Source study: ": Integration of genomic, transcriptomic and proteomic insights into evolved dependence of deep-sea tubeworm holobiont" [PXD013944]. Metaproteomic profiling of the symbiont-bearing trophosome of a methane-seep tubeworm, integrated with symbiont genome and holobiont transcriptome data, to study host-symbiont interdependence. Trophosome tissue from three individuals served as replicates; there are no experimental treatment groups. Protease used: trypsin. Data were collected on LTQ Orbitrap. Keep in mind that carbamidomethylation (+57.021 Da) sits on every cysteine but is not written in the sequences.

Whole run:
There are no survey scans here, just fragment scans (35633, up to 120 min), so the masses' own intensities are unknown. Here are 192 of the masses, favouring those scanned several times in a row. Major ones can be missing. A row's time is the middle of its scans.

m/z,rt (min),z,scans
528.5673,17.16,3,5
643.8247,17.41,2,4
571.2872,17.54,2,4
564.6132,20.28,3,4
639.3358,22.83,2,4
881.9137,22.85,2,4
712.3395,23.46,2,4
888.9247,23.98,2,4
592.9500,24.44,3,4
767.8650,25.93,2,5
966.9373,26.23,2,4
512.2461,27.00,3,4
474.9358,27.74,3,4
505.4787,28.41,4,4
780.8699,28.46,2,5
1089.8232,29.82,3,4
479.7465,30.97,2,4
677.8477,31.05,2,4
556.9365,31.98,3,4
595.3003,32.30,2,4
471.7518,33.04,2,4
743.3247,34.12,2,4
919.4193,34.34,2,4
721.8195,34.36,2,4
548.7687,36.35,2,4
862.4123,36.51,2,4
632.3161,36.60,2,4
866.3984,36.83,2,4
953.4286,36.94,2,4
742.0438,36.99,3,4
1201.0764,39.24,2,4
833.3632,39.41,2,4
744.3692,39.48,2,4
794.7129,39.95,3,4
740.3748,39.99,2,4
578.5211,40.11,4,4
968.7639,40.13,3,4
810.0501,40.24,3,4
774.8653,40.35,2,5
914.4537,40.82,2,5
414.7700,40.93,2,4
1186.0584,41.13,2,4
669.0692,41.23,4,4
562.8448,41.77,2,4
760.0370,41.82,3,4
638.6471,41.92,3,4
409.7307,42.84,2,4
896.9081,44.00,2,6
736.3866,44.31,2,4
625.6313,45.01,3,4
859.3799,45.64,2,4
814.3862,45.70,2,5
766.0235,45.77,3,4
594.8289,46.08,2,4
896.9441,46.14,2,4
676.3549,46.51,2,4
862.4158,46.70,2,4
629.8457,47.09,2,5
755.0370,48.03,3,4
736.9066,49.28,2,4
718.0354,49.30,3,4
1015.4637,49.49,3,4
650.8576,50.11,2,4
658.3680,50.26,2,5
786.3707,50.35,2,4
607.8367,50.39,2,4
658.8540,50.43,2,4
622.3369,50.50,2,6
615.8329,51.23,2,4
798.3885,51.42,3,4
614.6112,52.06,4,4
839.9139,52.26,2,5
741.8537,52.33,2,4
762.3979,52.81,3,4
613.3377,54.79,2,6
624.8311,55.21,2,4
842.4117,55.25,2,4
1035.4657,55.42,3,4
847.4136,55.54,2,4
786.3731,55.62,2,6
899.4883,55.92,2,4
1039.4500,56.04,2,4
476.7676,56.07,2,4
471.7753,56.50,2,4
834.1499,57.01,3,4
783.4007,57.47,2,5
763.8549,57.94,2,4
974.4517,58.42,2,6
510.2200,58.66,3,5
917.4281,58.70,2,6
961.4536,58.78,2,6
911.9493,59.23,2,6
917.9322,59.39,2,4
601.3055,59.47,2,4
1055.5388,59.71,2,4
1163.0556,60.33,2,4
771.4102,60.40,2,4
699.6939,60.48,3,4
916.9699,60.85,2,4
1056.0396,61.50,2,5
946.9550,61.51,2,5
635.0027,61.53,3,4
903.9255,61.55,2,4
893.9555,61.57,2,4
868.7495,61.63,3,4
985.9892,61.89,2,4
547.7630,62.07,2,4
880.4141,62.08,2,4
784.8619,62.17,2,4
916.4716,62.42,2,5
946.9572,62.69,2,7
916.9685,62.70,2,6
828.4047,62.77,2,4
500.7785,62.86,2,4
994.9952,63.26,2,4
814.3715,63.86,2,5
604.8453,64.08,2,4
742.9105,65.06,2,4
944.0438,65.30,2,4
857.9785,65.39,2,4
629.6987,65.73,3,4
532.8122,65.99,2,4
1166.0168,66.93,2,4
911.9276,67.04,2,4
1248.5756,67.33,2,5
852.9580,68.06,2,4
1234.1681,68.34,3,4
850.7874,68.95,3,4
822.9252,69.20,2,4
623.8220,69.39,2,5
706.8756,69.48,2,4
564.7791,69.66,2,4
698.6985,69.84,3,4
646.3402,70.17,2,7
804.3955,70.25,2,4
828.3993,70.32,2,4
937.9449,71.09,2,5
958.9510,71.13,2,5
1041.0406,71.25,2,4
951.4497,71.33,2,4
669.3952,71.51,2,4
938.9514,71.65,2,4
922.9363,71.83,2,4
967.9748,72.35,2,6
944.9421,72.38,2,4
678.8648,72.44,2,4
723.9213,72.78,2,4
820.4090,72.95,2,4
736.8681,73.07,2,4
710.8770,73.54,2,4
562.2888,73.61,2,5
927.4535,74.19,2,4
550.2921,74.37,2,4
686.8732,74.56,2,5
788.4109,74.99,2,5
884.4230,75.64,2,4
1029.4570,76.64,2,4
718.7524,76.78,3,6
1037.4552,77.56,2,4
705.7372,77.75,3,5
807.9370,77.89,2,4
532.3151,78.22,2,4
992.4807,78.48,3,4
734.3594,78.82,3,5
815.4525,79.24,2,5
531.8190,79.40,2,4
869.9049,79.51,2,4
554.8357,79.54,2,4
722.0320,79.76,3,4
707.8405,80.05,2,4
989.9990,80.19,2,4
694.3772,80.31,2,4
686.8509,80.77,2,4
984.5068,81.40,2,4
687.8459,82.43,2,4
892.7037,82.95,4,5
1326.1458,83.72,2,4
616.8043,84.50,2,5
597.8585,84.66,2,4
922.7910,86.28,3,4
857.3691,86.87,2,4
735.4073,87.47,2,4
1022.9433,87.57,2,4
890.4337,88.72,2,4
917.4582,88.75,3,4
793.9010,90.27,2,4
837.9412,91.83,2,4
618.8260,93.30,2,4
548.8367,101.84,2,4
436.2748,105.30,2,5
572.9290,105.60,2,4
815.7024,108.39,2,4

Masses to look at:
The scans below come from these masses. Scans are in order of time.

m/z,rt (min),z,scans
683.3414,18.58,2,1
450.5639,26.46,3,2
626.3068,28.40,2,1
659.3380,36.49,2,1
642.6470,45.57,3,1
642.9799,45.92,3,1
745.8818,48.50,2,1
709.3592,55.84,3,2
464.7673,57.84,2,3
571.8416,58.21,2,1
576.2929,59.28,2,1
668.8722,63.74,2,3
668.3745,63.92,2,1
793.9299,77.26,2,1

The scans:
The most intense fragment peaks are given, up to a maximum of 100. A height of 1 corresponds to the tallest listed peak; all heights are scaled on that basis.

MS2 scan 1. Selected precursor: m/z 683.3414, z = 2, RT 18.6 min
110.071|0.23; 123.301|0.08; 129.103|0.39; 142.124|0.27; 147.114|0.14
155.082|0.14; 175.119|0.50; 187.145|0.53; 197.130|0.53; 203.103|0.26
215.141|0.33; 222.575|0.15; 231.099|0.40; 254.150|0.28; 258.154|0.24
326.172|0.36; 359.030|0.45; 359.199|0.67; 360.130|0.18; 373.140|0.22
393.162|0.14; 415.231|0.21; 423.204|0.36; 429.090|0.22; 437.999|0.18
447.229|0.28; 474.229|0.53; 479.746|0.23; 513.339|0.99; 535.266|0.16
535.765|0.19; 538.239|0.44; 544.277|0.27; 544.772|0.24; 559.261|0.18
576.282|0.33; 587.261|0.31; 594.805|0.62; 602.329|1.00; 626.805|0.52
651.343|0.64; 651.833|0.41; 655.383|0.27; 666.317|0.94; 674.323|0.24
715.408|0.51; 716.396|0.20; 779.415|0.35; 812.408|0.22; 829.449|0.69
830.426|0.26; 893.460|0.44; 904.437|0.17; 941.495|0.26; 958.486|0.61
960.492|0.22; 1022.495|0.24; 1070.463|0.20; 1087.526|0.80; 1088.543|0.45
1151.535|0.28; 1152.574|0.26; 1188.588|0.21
Putative peptide: LTEENIKDTM(ox)R - 99%
Peak annotations: y1+ 175.119, a2+ 187.145, b2-H2O+ 197.130, b2+ 215.141, b3-H2O+ 326.172, y7-CH4SO++ 415.231, y3+ 423.204, y7++ 447.229, y4-CH4SO+ 474.229, y4+ 538.239, y9-CH4SO++ 544.277, y9++ 576.282, b5+ 587.261, y5-CH4SO+ 602.329, y10++ 626.805, precursor-CH4SO++ 651.343, y5+ 666.317, precursor-H2O++ 674.323, y6-CH4SO+ 715.408, y6+ 779.415, y7+ 893.460, y8+ 1022.495, y9+ 1151.535, y10-CH4SO+ 1188.588

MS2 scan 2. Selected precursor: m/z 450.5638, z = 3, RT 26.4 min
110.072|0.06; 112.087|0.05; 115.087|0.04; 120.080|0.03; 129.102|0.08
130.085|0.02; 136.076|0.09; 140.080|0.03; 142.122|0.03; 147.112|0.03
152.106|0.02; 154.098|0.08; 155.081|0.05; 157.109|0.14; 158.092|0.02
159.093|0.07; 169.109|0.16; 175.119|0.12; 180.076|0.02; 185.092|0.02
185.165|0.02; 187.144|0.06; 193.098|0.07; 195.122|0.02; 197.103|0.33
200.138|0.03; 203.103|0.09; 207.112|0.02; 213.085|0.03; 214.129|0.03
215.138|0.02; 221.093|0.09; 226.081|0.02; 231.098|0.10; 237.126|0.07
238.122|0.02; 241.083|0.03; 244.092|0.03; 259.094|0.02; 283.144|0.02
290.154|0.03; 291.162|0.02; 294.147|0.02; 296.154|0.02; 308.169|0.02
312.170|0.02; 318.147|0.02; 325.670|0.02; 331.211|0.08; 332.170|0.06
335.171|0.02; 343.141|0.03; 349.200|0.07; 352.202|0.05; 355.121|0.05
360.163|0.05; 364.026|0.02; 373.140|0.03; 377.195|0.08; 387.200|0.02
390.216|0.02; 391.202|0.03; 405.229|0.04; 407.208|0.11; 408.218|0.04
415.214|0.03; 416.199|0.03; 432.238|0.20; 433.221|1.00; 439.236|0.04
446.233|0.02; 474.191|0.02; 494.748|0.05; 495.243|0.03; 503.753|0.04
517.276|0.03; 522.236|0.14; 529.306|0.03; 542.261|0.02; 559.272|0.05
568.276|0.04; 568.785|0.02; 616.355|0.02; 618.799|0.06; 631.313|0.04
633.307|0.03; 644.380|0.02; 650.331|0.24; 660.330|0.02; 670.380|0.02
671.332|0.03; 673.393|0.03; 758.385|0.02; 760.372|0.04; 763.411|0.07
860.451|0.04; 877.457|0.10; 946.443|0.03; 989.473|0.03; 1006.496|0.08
Compared with scan 1, this peptide measures about 16.00 Da lighter. Shared peaks include scan 1's b2+ and y1+. Moved by the same mass: that scan's y3+ to 407.208, y4+ to 522.236, y5+ to 650.331, y6+ to 763.411, y7+ to 877.457.
Putative peptide: LTEENIKDTMR - 99%
Peak annotations: R-NH3 immonium 112.087, y1-H2O+ 157.109, y1-NH3+ 158.092, y1+ 175.119, a2+ 187.144, b2+ 215.138, y5++ 325.670, y3+ 407.208, y7++ 439.236, y8-H2O++ 494.748, y8-NH3++ 495.243, y8++ 503.753, y4+ 522.236, y9-H2O++ 559.272, y9++ 568.276, y10++ 618.799, y5-NH3+ 633.307, y5+ 650.331, y6+ 763.411, y7+ 877.457, y8-NH3+ 989.473, y8+ 1006.496

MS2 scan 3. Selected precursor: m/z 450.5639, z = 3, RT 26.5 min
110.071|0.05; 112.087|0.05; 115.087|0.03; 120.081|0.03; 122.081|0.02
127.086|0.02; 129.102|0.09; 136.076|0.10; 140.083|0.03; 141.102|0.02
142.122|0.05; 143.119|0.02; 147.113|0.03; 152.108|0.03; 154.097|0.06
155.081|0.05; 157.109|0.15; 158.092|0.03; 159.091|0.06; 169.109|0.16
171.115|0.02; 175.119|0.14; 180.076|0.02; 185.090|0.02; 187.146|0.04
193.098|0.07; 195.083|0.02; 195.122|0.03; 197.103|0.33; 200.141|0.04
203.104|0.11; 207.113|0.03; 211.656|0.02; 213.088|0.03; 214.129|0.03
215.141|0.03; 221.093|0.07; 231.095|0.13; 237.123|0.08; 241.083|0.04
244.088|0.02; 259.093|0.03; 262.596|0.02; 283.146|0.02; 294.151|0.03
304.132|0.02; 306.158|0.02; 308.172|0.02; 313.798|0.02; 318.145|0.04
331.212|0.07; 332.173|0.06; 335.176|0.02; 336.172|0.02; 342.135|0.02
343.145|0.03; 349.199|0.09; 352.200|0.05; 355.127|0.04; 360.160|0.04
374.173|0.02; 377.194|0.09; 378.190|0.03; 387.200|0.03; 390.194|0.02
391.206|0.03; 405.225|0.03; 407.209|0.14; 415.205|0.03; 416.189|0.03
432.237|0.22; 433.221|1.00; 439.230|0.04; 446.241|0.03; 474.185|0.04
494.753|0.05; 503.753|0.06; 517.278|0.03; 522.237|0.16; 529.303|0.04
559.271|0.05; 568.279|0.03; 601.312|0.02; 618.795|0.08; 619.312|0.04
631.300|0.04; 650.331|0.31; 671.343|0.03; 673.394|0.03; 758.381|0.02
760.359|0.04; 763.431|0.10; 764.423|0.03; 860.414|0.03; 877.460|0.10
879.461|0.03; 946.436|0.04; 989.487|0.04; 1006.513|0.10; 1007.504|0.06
The same precursor as scan 2 and at about the same time. Recurring here: scan 2's y4+, y5+, y7+, y7++, y8+, y8++, y9++ and y10++.
Putative peptide: LTEENIKDTMR - 99%
Peak annotations: R-NH3 immonium 112.087, y1-H2O+ 157.109, y1-NH3+ 158.092, y1+ 175.119, a2+ 187.146, b2+ 215.141, y2+ 306.158, y8+++ 336.172, y3+ 407.209, y7++ 439.230, int. TEEN 474.185, y8-H2O++ 494.753, y8++ 503.753, y4+ 522.237, y9-H2O++ 559.271, y9++ 568.279, y10++ 618.795, y5+ 650.331, y7-NH3+ 860.414, y7+ 877.460, y8-NH3+ 989.487, y8+ 1006.513

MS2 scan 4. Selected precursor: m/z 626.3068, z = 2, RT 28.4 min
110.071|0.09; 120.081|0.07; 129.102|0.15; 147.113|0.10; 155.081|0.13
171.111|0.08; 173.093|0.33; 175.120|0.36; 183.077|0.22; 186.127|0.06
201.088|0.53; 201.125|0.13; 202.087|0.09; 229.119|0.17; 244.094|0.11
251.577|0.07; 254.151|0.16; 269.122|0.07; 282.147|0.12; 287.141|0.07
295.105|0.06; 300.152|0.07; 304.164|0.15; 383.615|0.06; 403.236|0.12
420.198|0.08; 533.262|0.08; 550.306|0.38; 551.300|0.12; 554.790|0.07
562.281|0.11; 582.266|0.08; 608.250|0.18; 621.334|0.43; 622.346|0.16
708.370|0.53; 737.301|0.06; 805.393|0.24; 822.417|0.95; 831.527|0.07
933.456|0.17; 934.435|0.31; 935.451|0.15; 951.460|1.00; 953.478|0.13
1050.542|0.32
Putative peptide: EAVENSAFVER as its M+1 isotope - 99%
Peak annotations: F immonium 120.081, a2+ 173.093, y1+ 175.120, b2-H2O+ 183.077, b2+ 201.088, int. VE-CO 201.125, int. VE 229.119, int. EN 244.094, b3-H2O+ 282.147, y2-NH3+ 287.141, b3+ 300.152, y2+ 304.164, y3+ 403.236, y4-NH3+ 533.262, y4+ 550.306, y5+ 621.334, y6+ 708.370, y7-NH3+ 805.393, y7+ 822.417, y8-H2O+ 933.456, y8-NH3+ 934.435, y8+ 951.460, y9+ 1050.542

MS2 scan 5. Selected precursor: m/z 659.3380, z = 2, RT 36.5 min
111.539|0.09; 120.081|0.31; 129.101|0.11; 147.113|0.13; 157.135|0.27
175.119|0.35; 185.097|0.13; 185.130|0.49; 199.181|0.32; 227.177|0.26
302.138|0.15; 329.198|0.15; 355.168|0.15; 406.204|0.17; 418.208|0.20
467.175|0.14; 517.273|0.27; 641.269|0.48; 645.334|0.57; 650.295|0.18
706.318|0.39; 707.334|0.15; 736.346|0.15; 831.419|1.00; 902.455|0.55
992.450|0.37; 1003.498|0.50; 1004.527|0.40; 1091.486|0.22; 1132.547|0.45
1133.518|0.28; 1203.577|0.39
Putative peptide: IAETAWQVNER as its M+1 isotope - 99%
Peak annotations: a2+ 157.135, y1+ 175.119, b2+ 185.130, int. AET 302.138, y3+ 418.208, y4+ 517.273, y5+ 645.334, y6+ 831.419, y7+ 902.455, y8+ 1003.498, y9+ 1132.547, y10+ 1203.577

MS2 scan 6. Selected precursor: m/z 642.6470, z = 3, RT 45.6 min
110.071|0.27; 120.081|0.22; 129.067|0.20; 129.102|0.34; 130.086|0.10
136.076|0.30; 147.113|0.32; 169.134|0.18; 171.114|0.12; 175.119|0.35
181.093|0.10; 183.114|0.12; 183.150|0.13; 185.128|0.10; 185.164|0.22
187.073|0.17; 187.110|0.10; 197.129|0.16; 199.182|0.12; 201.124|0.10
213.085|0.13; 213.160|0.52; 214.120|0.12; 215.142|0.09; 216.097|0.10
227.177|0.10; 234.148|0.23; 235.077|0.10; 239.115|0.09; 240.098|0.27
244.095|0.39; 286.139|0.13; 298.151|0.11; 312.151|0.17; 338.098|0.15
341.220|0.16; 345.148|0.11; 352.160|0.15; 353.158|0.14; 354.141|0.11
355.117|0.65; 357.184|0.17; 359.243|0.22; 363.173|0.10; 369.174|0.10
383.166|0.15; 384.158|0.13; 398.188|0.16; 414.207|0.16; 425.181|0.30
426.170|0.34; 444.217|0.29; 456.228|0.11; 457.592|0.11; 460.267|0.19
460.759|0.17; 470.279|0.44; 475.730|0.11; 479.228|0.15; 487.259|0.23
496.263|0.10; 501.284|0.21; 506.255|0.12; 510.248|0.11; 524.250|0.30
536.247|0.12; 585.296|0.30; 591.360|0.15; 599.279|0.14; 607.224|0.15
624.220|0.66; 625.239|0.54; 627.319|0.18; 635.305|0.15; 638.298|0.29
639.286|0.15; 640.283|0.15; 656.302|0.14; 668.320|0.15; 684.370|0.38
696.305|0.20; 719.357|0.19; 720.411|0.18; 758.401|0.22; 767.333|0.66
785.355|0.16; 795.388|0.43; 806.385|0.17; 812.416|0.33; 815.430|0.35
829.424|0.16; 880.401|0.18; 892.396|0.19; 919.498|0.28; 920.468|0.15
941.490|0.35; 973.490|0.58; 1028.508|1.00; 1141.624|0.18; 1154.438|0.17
Putative peptide: QQDAVNELSEQVDHVSK - 99%
Peak annotations: H immonium 110.071, y1-H2O+ 129.102, y1-NH3+ 130.086, y1+ 147.113, y2+ 234.148, b2-H2O+ 239.115, b2-NH3+ 240.098, int. DAV 286.139, int. VDH 352.160, b3-H2O+ 354.141, b4-H2O+ 425.181, b4-NH3+ 426.170, y4+ 470.279, b5-H2O+ 524.250, y5+ 585.296, b6-H2O+ 638.298, b6+ 656.302, y6+ 684.370, b7-H2O+ 767.333, b7+ 785.355, y7-NH3+ 795.388, y7+ 812.416, b8-H2O+ 880.401, y9+ 1028.508

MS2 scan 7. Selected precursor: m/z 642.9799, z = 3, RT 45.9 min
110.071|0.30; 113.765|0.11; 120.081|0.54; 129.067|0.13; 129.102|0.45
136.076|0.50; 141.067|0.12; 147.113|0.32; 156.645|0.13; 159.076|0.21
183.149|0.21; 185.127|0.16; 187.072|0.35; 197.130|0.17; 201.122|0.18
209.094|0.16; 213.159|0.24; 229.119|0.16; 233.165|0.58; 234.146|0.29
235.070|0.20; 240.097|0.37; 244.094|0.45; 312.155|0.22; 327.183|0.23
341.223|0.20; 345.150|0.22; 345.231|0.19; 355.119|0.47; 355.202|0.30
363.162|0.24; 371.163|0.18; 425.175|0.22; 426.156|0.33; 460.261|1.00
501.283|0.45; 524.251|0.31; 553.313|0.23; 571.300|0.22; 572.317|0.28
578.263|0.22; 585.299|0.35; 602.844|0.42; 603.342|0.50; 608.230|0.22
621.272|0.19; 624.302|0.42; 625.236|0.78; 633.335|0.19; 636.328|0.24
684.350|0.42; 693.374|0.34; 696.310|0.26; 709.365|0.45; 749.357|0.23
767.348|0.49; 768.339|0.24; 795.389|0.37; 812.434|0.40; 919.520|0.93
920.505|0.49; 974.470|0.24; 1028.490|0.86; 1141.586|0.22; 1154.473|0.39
Putative peptide: QQDAVNELSEQVDHVSK as its M+1 isotope - 90%
Peak annotations: H immonium 110.071, y1-H2O+ 129.102, y1+ 147.113, y2+ 234.146, b2-NH3+ 240.097, b3-NH3+ 355.119, b4-H2O+ 425.175, b4-NH3+ 426.156, b5-H2O+ 524.251, y10++ 571.300, y5+ 585.299, y7-NH3+ 795.389, y7+ 812.434, y9+ 1028.490, y10+ 1141.586

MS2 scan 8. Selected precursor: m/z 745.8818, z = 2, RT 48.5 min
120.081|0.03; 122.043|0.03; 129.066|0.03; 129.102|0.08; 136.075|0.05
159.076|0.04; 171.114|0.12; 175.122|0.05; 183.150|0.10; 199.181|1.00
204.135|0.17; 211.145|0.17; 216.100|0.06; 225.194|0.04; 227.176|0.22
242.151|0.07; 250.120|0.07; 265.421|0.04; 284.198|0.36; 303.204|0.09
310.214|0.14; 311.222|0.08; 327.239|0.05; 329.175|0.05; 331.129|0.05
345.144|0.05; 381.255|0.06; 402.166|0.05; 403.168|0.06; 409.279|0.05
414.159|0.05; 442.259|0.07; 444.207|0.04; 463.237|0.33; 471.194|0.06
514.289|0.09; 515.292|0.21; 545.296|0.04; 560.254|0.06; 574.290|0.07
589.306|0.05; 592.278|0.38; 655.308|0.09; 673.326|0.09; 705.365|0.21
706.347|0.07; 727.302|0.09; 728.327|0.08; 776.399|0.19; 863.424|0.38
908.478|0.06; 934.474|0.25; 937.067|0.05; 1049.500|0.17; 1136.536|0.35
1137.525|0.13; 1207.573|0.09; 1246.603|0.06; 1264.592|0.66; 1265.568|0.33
Putative peptide: LIGASDASAIECVGK - 99%
Peak annotations: int. GA 129.066, y1-H2O+ 129.102, int. AS 159.076, int. IG 171.114, a2+ 199.181, y2+ 204.135, int. GAS 216.100, b2+ 227.176, int. IGA 242.151, b3+ 284.198, y3+ 303.204, int. GASD 331.129, int. ASDA 345.144, int. IEC 403.168, y4+ 463.237, y11-NH3++ 560.254, y5+ 592.278, y6+ 705.365, y7+ 776.399, y8+ 863.424, y9+ 934.474, y10+ 1049.500, y11+ 1136.536, y12+ 1207.573, y13+ 1264.592

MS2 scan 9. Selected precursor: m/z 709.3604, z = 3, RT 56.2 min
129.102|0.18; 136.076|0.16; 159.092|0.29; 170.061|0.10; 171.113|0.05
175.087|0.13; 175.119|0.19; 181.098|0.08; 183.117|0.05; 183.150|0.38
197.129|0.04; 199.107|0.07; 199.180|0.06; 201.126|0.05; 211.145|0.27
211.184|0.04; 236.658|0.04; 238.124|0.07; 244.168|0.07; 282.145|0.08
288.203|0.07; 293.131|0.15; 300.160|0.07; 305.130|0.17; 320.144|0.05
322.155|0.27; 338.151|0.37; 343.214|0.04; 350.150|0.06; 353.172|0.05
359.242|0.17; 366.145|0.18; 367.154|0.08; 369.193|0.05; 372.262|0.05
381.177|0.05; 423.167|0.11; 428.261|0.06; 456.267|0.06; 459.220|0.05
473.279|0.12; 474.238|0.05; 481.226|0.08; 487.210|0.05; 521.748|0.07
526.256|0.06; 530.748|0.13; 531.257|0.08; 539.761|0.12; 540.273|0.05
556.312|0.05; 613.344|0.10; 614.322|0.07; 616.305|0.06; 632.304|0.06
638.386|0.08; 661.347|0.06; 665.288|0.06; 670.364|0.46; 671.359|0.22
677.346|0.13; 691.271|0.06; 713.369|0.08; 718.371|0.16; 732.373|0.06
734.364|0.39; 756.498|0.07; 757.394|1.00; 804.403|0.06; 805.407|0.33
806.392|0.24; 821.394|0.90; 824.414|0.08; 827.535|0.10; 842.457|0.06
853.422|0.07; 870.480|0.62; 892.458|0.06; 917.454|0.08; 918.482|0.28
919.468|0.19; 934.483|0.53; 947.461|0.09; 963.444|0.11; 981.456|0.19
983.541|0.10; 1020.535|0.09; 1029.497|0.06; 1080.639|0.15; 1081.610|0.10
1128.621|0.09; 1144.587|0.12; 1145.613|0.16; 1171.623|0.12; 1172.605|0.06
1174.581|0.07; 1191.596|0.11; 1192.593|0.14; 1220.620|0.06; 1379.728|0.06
Putative peptide: not identified

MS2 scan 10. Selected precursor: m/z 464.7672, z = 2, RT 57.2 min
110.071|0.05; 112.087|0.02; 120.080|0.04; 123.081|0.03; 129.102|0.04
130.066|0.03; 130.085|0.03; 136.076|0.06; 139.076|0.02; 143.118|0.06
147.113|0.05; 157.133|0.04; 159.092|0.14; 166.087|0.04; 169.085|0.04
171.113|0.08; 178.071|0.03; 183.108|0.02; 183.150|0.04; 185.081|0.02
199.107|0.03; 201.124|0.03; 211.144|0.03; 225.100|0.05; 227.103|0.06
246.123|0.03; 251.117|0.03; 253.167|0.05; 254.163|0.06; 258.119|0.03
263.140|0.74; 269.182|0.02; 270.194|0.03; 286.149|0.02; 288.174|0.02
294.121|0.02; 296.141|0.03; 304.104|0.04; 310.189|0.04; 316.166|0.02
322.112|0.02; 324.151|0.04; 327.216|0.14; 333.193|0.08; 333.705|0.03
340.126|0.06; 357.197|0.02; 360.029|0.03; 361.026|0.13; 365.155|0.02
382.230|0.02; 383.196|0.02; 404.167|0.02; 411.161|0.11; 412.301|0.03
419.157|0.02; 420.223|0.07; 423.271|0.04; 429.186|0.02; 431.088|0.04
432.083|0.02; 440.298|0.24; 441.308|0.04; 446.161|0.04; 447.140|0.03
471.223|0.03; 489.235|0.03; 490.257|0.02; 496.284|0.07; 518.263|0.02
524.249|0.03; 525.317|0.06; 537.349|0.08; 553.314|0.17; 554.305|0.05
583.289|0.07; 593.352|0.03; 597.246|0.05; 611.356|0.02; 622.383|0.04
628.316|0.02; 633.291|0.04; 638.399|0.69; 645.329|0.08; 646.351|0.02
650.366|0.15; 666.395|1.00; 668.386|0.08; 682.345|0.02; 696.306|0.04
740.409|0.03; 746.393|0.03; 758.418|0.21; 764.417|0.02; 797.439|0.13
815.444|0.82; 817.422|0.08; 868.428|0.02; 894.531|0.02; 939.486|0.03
Putative peptide: LGLRPEPF - 99%
Peak annotations: R-NH3 immonium 112.087, F immonium 120.080, a2+ 143.118, y1+ 166.087, b2+ 171.113, int. PE-CO 199.107, int. PE 227.103, int. RP 254.163, y2+ 263.140, b5++ 269.182, int. LR 270.194, int. GLR 327.216, b6++ 333.705, b7++ 382.230, a4+ 412.301, b4-NH3+ 423.271, b4+ 440.298, y4-H2O+ 471.223, y4+ 489.235, b5+ 537.349, y5-NH3+ 628.316, a6+ 638.399, y5+ 645.329, b6+ 666.395, y6-H2O+ 740.409, y6+ 758.418, y7-H2O+ 797.439, y7+ 815.444

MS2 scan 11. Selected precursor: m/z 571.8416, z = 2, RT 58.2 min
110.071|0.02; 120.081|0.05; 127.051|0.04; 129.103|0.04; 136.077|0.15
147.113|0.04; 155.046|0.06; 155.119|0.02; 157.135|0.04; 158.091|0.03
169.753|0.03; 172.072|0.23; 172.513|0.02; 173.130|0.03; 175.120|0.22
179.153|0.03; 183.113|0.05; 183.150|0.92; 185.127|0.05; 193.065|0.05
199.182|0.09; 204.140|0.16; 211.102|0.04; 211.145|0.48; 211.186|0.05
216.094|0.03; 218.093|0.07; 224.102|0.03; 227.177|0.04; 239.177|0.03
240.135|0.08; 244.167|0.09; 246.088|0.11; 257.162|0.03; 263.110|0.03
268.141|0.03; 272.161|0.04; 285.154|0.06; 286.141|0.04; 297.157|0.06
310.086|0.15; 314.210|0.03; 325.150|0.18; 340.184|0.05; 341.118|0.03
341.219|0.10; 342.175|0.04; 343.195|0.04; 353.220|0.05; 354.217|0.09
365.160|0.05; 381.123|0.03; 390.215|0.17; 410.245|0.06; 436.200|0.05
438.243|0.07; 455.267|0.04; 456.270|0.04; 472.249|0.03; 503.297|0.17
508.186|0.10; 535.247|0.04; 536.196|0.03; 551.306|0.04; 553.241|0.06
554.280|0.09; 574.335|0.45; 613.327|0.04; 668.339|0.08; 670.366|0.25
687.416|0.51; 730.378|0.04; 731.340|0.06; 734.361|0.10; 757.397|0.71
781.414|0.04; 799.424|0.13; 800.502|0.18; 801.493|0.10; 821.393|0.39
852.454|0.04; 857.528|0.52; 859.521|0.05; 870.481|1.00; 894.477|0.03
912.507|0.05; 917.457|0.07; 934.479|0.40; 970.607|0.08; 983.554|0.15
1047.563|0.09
Putative peptide: GNLGLLALSQR as its M+1 isotope - 99%
Peak annotations: b2-NH3+ 155.046, y1-NH3+ 158.091, b2+ 172.072, y1+ 175.120, a3+ 257.162, int. ALS 272.161, b3+ 285.154, b4-NH3+ 325.150, b4+ 342.175, y3+ 390.215, b5-NH3+ 438.243, b5+ 455.267, y4+ 503.297, y5+ 574.335, y6+ 687.416, y7+ 800.502, y8+ 857.528, y9+ 970.607

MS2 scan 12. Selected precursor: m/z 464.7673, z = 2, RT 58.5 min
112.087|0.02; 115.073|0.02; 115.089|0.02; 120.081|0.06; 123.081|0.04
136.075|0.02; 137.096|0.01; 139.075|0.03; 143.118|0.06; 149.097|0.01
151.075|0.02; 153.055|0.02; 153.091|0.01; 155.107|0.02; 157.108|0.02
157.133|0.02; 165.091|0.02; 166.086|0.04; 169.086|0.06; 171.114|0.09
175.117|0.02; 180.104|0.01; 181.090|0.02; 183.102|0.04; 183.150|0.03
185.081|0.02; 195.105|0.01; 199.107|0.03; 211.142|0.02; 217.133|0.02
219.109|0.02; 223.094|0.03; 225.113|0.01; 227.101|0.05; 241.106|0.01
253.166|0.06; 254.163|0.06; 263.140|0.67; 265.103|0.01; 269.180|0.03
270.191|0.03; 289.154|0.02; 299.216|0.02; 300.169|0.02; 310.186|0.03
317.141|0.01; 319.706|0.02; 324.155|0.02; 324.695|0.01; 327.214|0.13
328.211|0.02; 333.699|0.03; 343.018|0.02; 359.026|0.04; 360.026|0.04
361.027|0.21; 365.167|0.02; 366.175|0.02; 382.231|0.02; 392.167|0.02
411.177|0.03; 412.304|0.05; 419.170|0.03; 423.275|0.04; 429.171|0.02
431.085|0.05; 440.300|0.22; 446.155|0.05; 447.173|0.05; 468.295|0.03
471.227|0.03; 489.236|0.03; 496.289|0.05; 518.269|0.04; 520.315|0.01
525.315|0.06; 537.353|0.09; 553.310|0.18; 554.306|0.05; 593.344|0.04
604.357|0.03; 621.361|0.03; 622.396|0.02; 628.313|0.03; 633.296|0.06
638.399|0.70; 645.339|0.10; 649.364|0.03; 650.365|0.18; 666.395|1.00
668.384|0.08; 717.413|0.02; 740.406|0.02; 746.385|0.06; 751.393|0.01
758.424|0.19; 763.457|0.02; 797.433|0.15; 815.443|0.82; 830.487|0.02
The same precursor as scan 10. The peaks in common include scan 10's b6++, b7++, y1+, y2+, y4+, y5+, y6+ and y7+.
Putative peptide: LGLRPEPF - 99%
Peak annotations: R-NH3 immonium 112.087, F immonium 120.081, a2+ 143.118, y1+ 166.086, b2+ 171.114, int. RP 254.163, y2+ 263.140, b5++ 269.180, int. PEP 324.155, b6-H2O++ 324.695, int. GLR 327.214, b6++ 333.699, b7++ 382.231, a4+ 412.304, b4-NH3+ 423.275, b4+ 440.300, y4-H2O+ 471.227, y4+ 489.236, int. LRPE 496.289, b5+ 537.353, y5-NH3+ 628.313, a6+ 638.399, y5+ 645.339, b6-NH3+ 649.364, b6+ 666.395, y6-H2O+ 740.406, y6+ 758.424, b7+ 763.457, y7-H2O+ 797.433, y7+ 815.443

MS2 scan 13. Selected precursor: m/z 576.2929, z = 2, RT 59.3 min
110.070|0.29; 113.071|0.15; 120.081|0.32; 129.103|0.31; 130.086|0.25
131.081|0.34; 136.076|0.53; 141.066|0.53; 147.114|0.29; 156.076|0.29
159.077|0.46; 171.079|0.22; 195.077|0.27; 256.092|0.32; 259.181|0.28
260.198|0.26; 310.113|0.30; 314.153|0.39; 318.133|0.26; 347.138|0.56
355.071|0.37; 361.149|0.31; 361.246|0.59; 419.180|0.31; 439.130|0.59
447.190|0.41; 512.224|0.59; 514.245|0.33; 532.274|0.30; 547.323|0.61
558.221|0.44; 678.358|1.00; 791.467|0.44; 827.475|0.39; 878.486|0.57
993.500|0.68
Putative peptide: GTDSIMWTIK - 99%
Peak annotations: y1-H2O+ 129.103, y1-NH3+ 130.086, a2+ 131.081, b2-H2O+ 141.066, y1+ 147.114, b2+ 159.077, b3-H2O+ 256.092, y2+ 260.198, y3+ 361.246, int. MWT 419.180, int. DSIM 447.190, y4+ 547.323, y5+ 678.358, y7+ 878.486, y8+ 993.500

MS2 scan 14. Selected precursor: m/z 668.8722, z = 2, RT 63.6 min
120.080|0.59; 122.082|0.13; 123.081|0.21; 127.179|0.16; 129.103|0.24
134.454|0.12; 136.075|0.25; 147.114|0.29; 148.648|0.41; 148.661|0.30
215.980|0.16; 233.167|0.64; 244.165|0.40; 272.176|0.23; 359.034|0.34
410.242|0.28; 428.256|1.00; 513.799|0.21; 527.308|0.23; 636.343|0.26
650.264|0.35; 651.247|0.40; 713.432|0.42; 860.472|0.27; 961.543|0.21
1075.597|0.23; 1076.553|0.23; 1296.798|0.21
Putative peptide: IFNTFSVVPSPK as its M+1 isotope - 99%
Peak annotations: F immonium 120.080, y1-H2O+ 129.103, y1+ 147.114, a2+ 233.167, y2+ 244.165, y4-H2O+ 410.242, y4+ 428.256, y5+ 527.308, y7+ 713.432, y8+ 860.472, y9+ 961.543, y10+ 1075.597

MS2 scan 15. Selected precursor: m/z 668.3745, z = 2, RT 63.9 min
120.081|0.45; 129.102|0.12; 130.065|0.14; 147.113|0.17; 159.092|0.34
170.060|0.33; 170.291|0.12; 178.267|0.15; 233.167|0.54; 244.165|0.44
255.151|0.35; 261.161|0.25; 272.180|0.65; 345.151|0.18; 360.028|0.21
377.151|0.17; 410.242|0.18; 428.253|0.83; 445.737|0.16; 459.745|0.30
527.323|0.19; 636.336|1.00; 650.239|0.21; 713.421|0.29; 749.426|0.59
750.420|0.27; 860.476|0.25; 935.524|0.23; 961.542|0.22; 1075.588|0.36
Putative peptide: IFNTFSVVPSPK - 90%
Peak annotations: F immonium 120.081, y1-H2O+ 129.102, y1+ 147.113, a2+ 233.167, y2+ 244.165, b2+ 261.161, y4-H2O+ 410.242, y4+ 428.253, y5+ 527.323, y7+ 713.421, y8+ 860.476, y9+ 961.542, y10+ 1075.588

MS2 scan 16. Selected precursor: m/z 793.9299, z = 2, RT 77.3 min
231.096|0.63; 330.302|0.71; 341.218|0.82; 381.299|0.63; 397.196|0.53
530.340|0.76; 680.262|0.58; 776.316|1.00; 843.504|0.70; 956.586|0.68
Putative peptide: EEAATQLEAIAAQIK as its M+1 isotope - 60% / something else - 40%
Peak annotations: a2+ 231.096, y5+ 530.340, y8+ 843.504, y9+ 956.586

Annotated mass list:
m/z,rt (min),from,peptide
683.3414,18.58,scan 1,LTEENIKDTM(ox)R
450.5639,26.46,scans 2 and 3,LTEENIKDTMR
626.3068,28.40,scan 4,EAVENSAFVER as its M+1 isotope
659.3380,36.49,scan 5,IAETAWQVNER as its M+1 isotope
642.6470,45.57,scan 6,QQDAVNELSEQVDHVSK
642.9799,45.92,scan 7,QQDAVNELSEQVDHVSK as its M+1 isotope
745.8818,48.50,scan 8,LIGASDASAIECVGK
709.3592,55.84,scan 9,no label
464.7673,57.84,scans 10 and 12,LGLRPEPF
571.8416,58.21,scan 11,GNLGLLALSQR as its M+1 isotope
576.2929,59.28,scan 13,GTDSIMWTIK
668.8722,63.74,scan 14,IFNTFSVVPSPK as its M+1 isotope
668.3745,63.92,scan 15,IFNTFSVVPSPK
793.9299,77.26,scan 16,EEAATQLEAIAAQIK as its M+1 isotope (uncertain)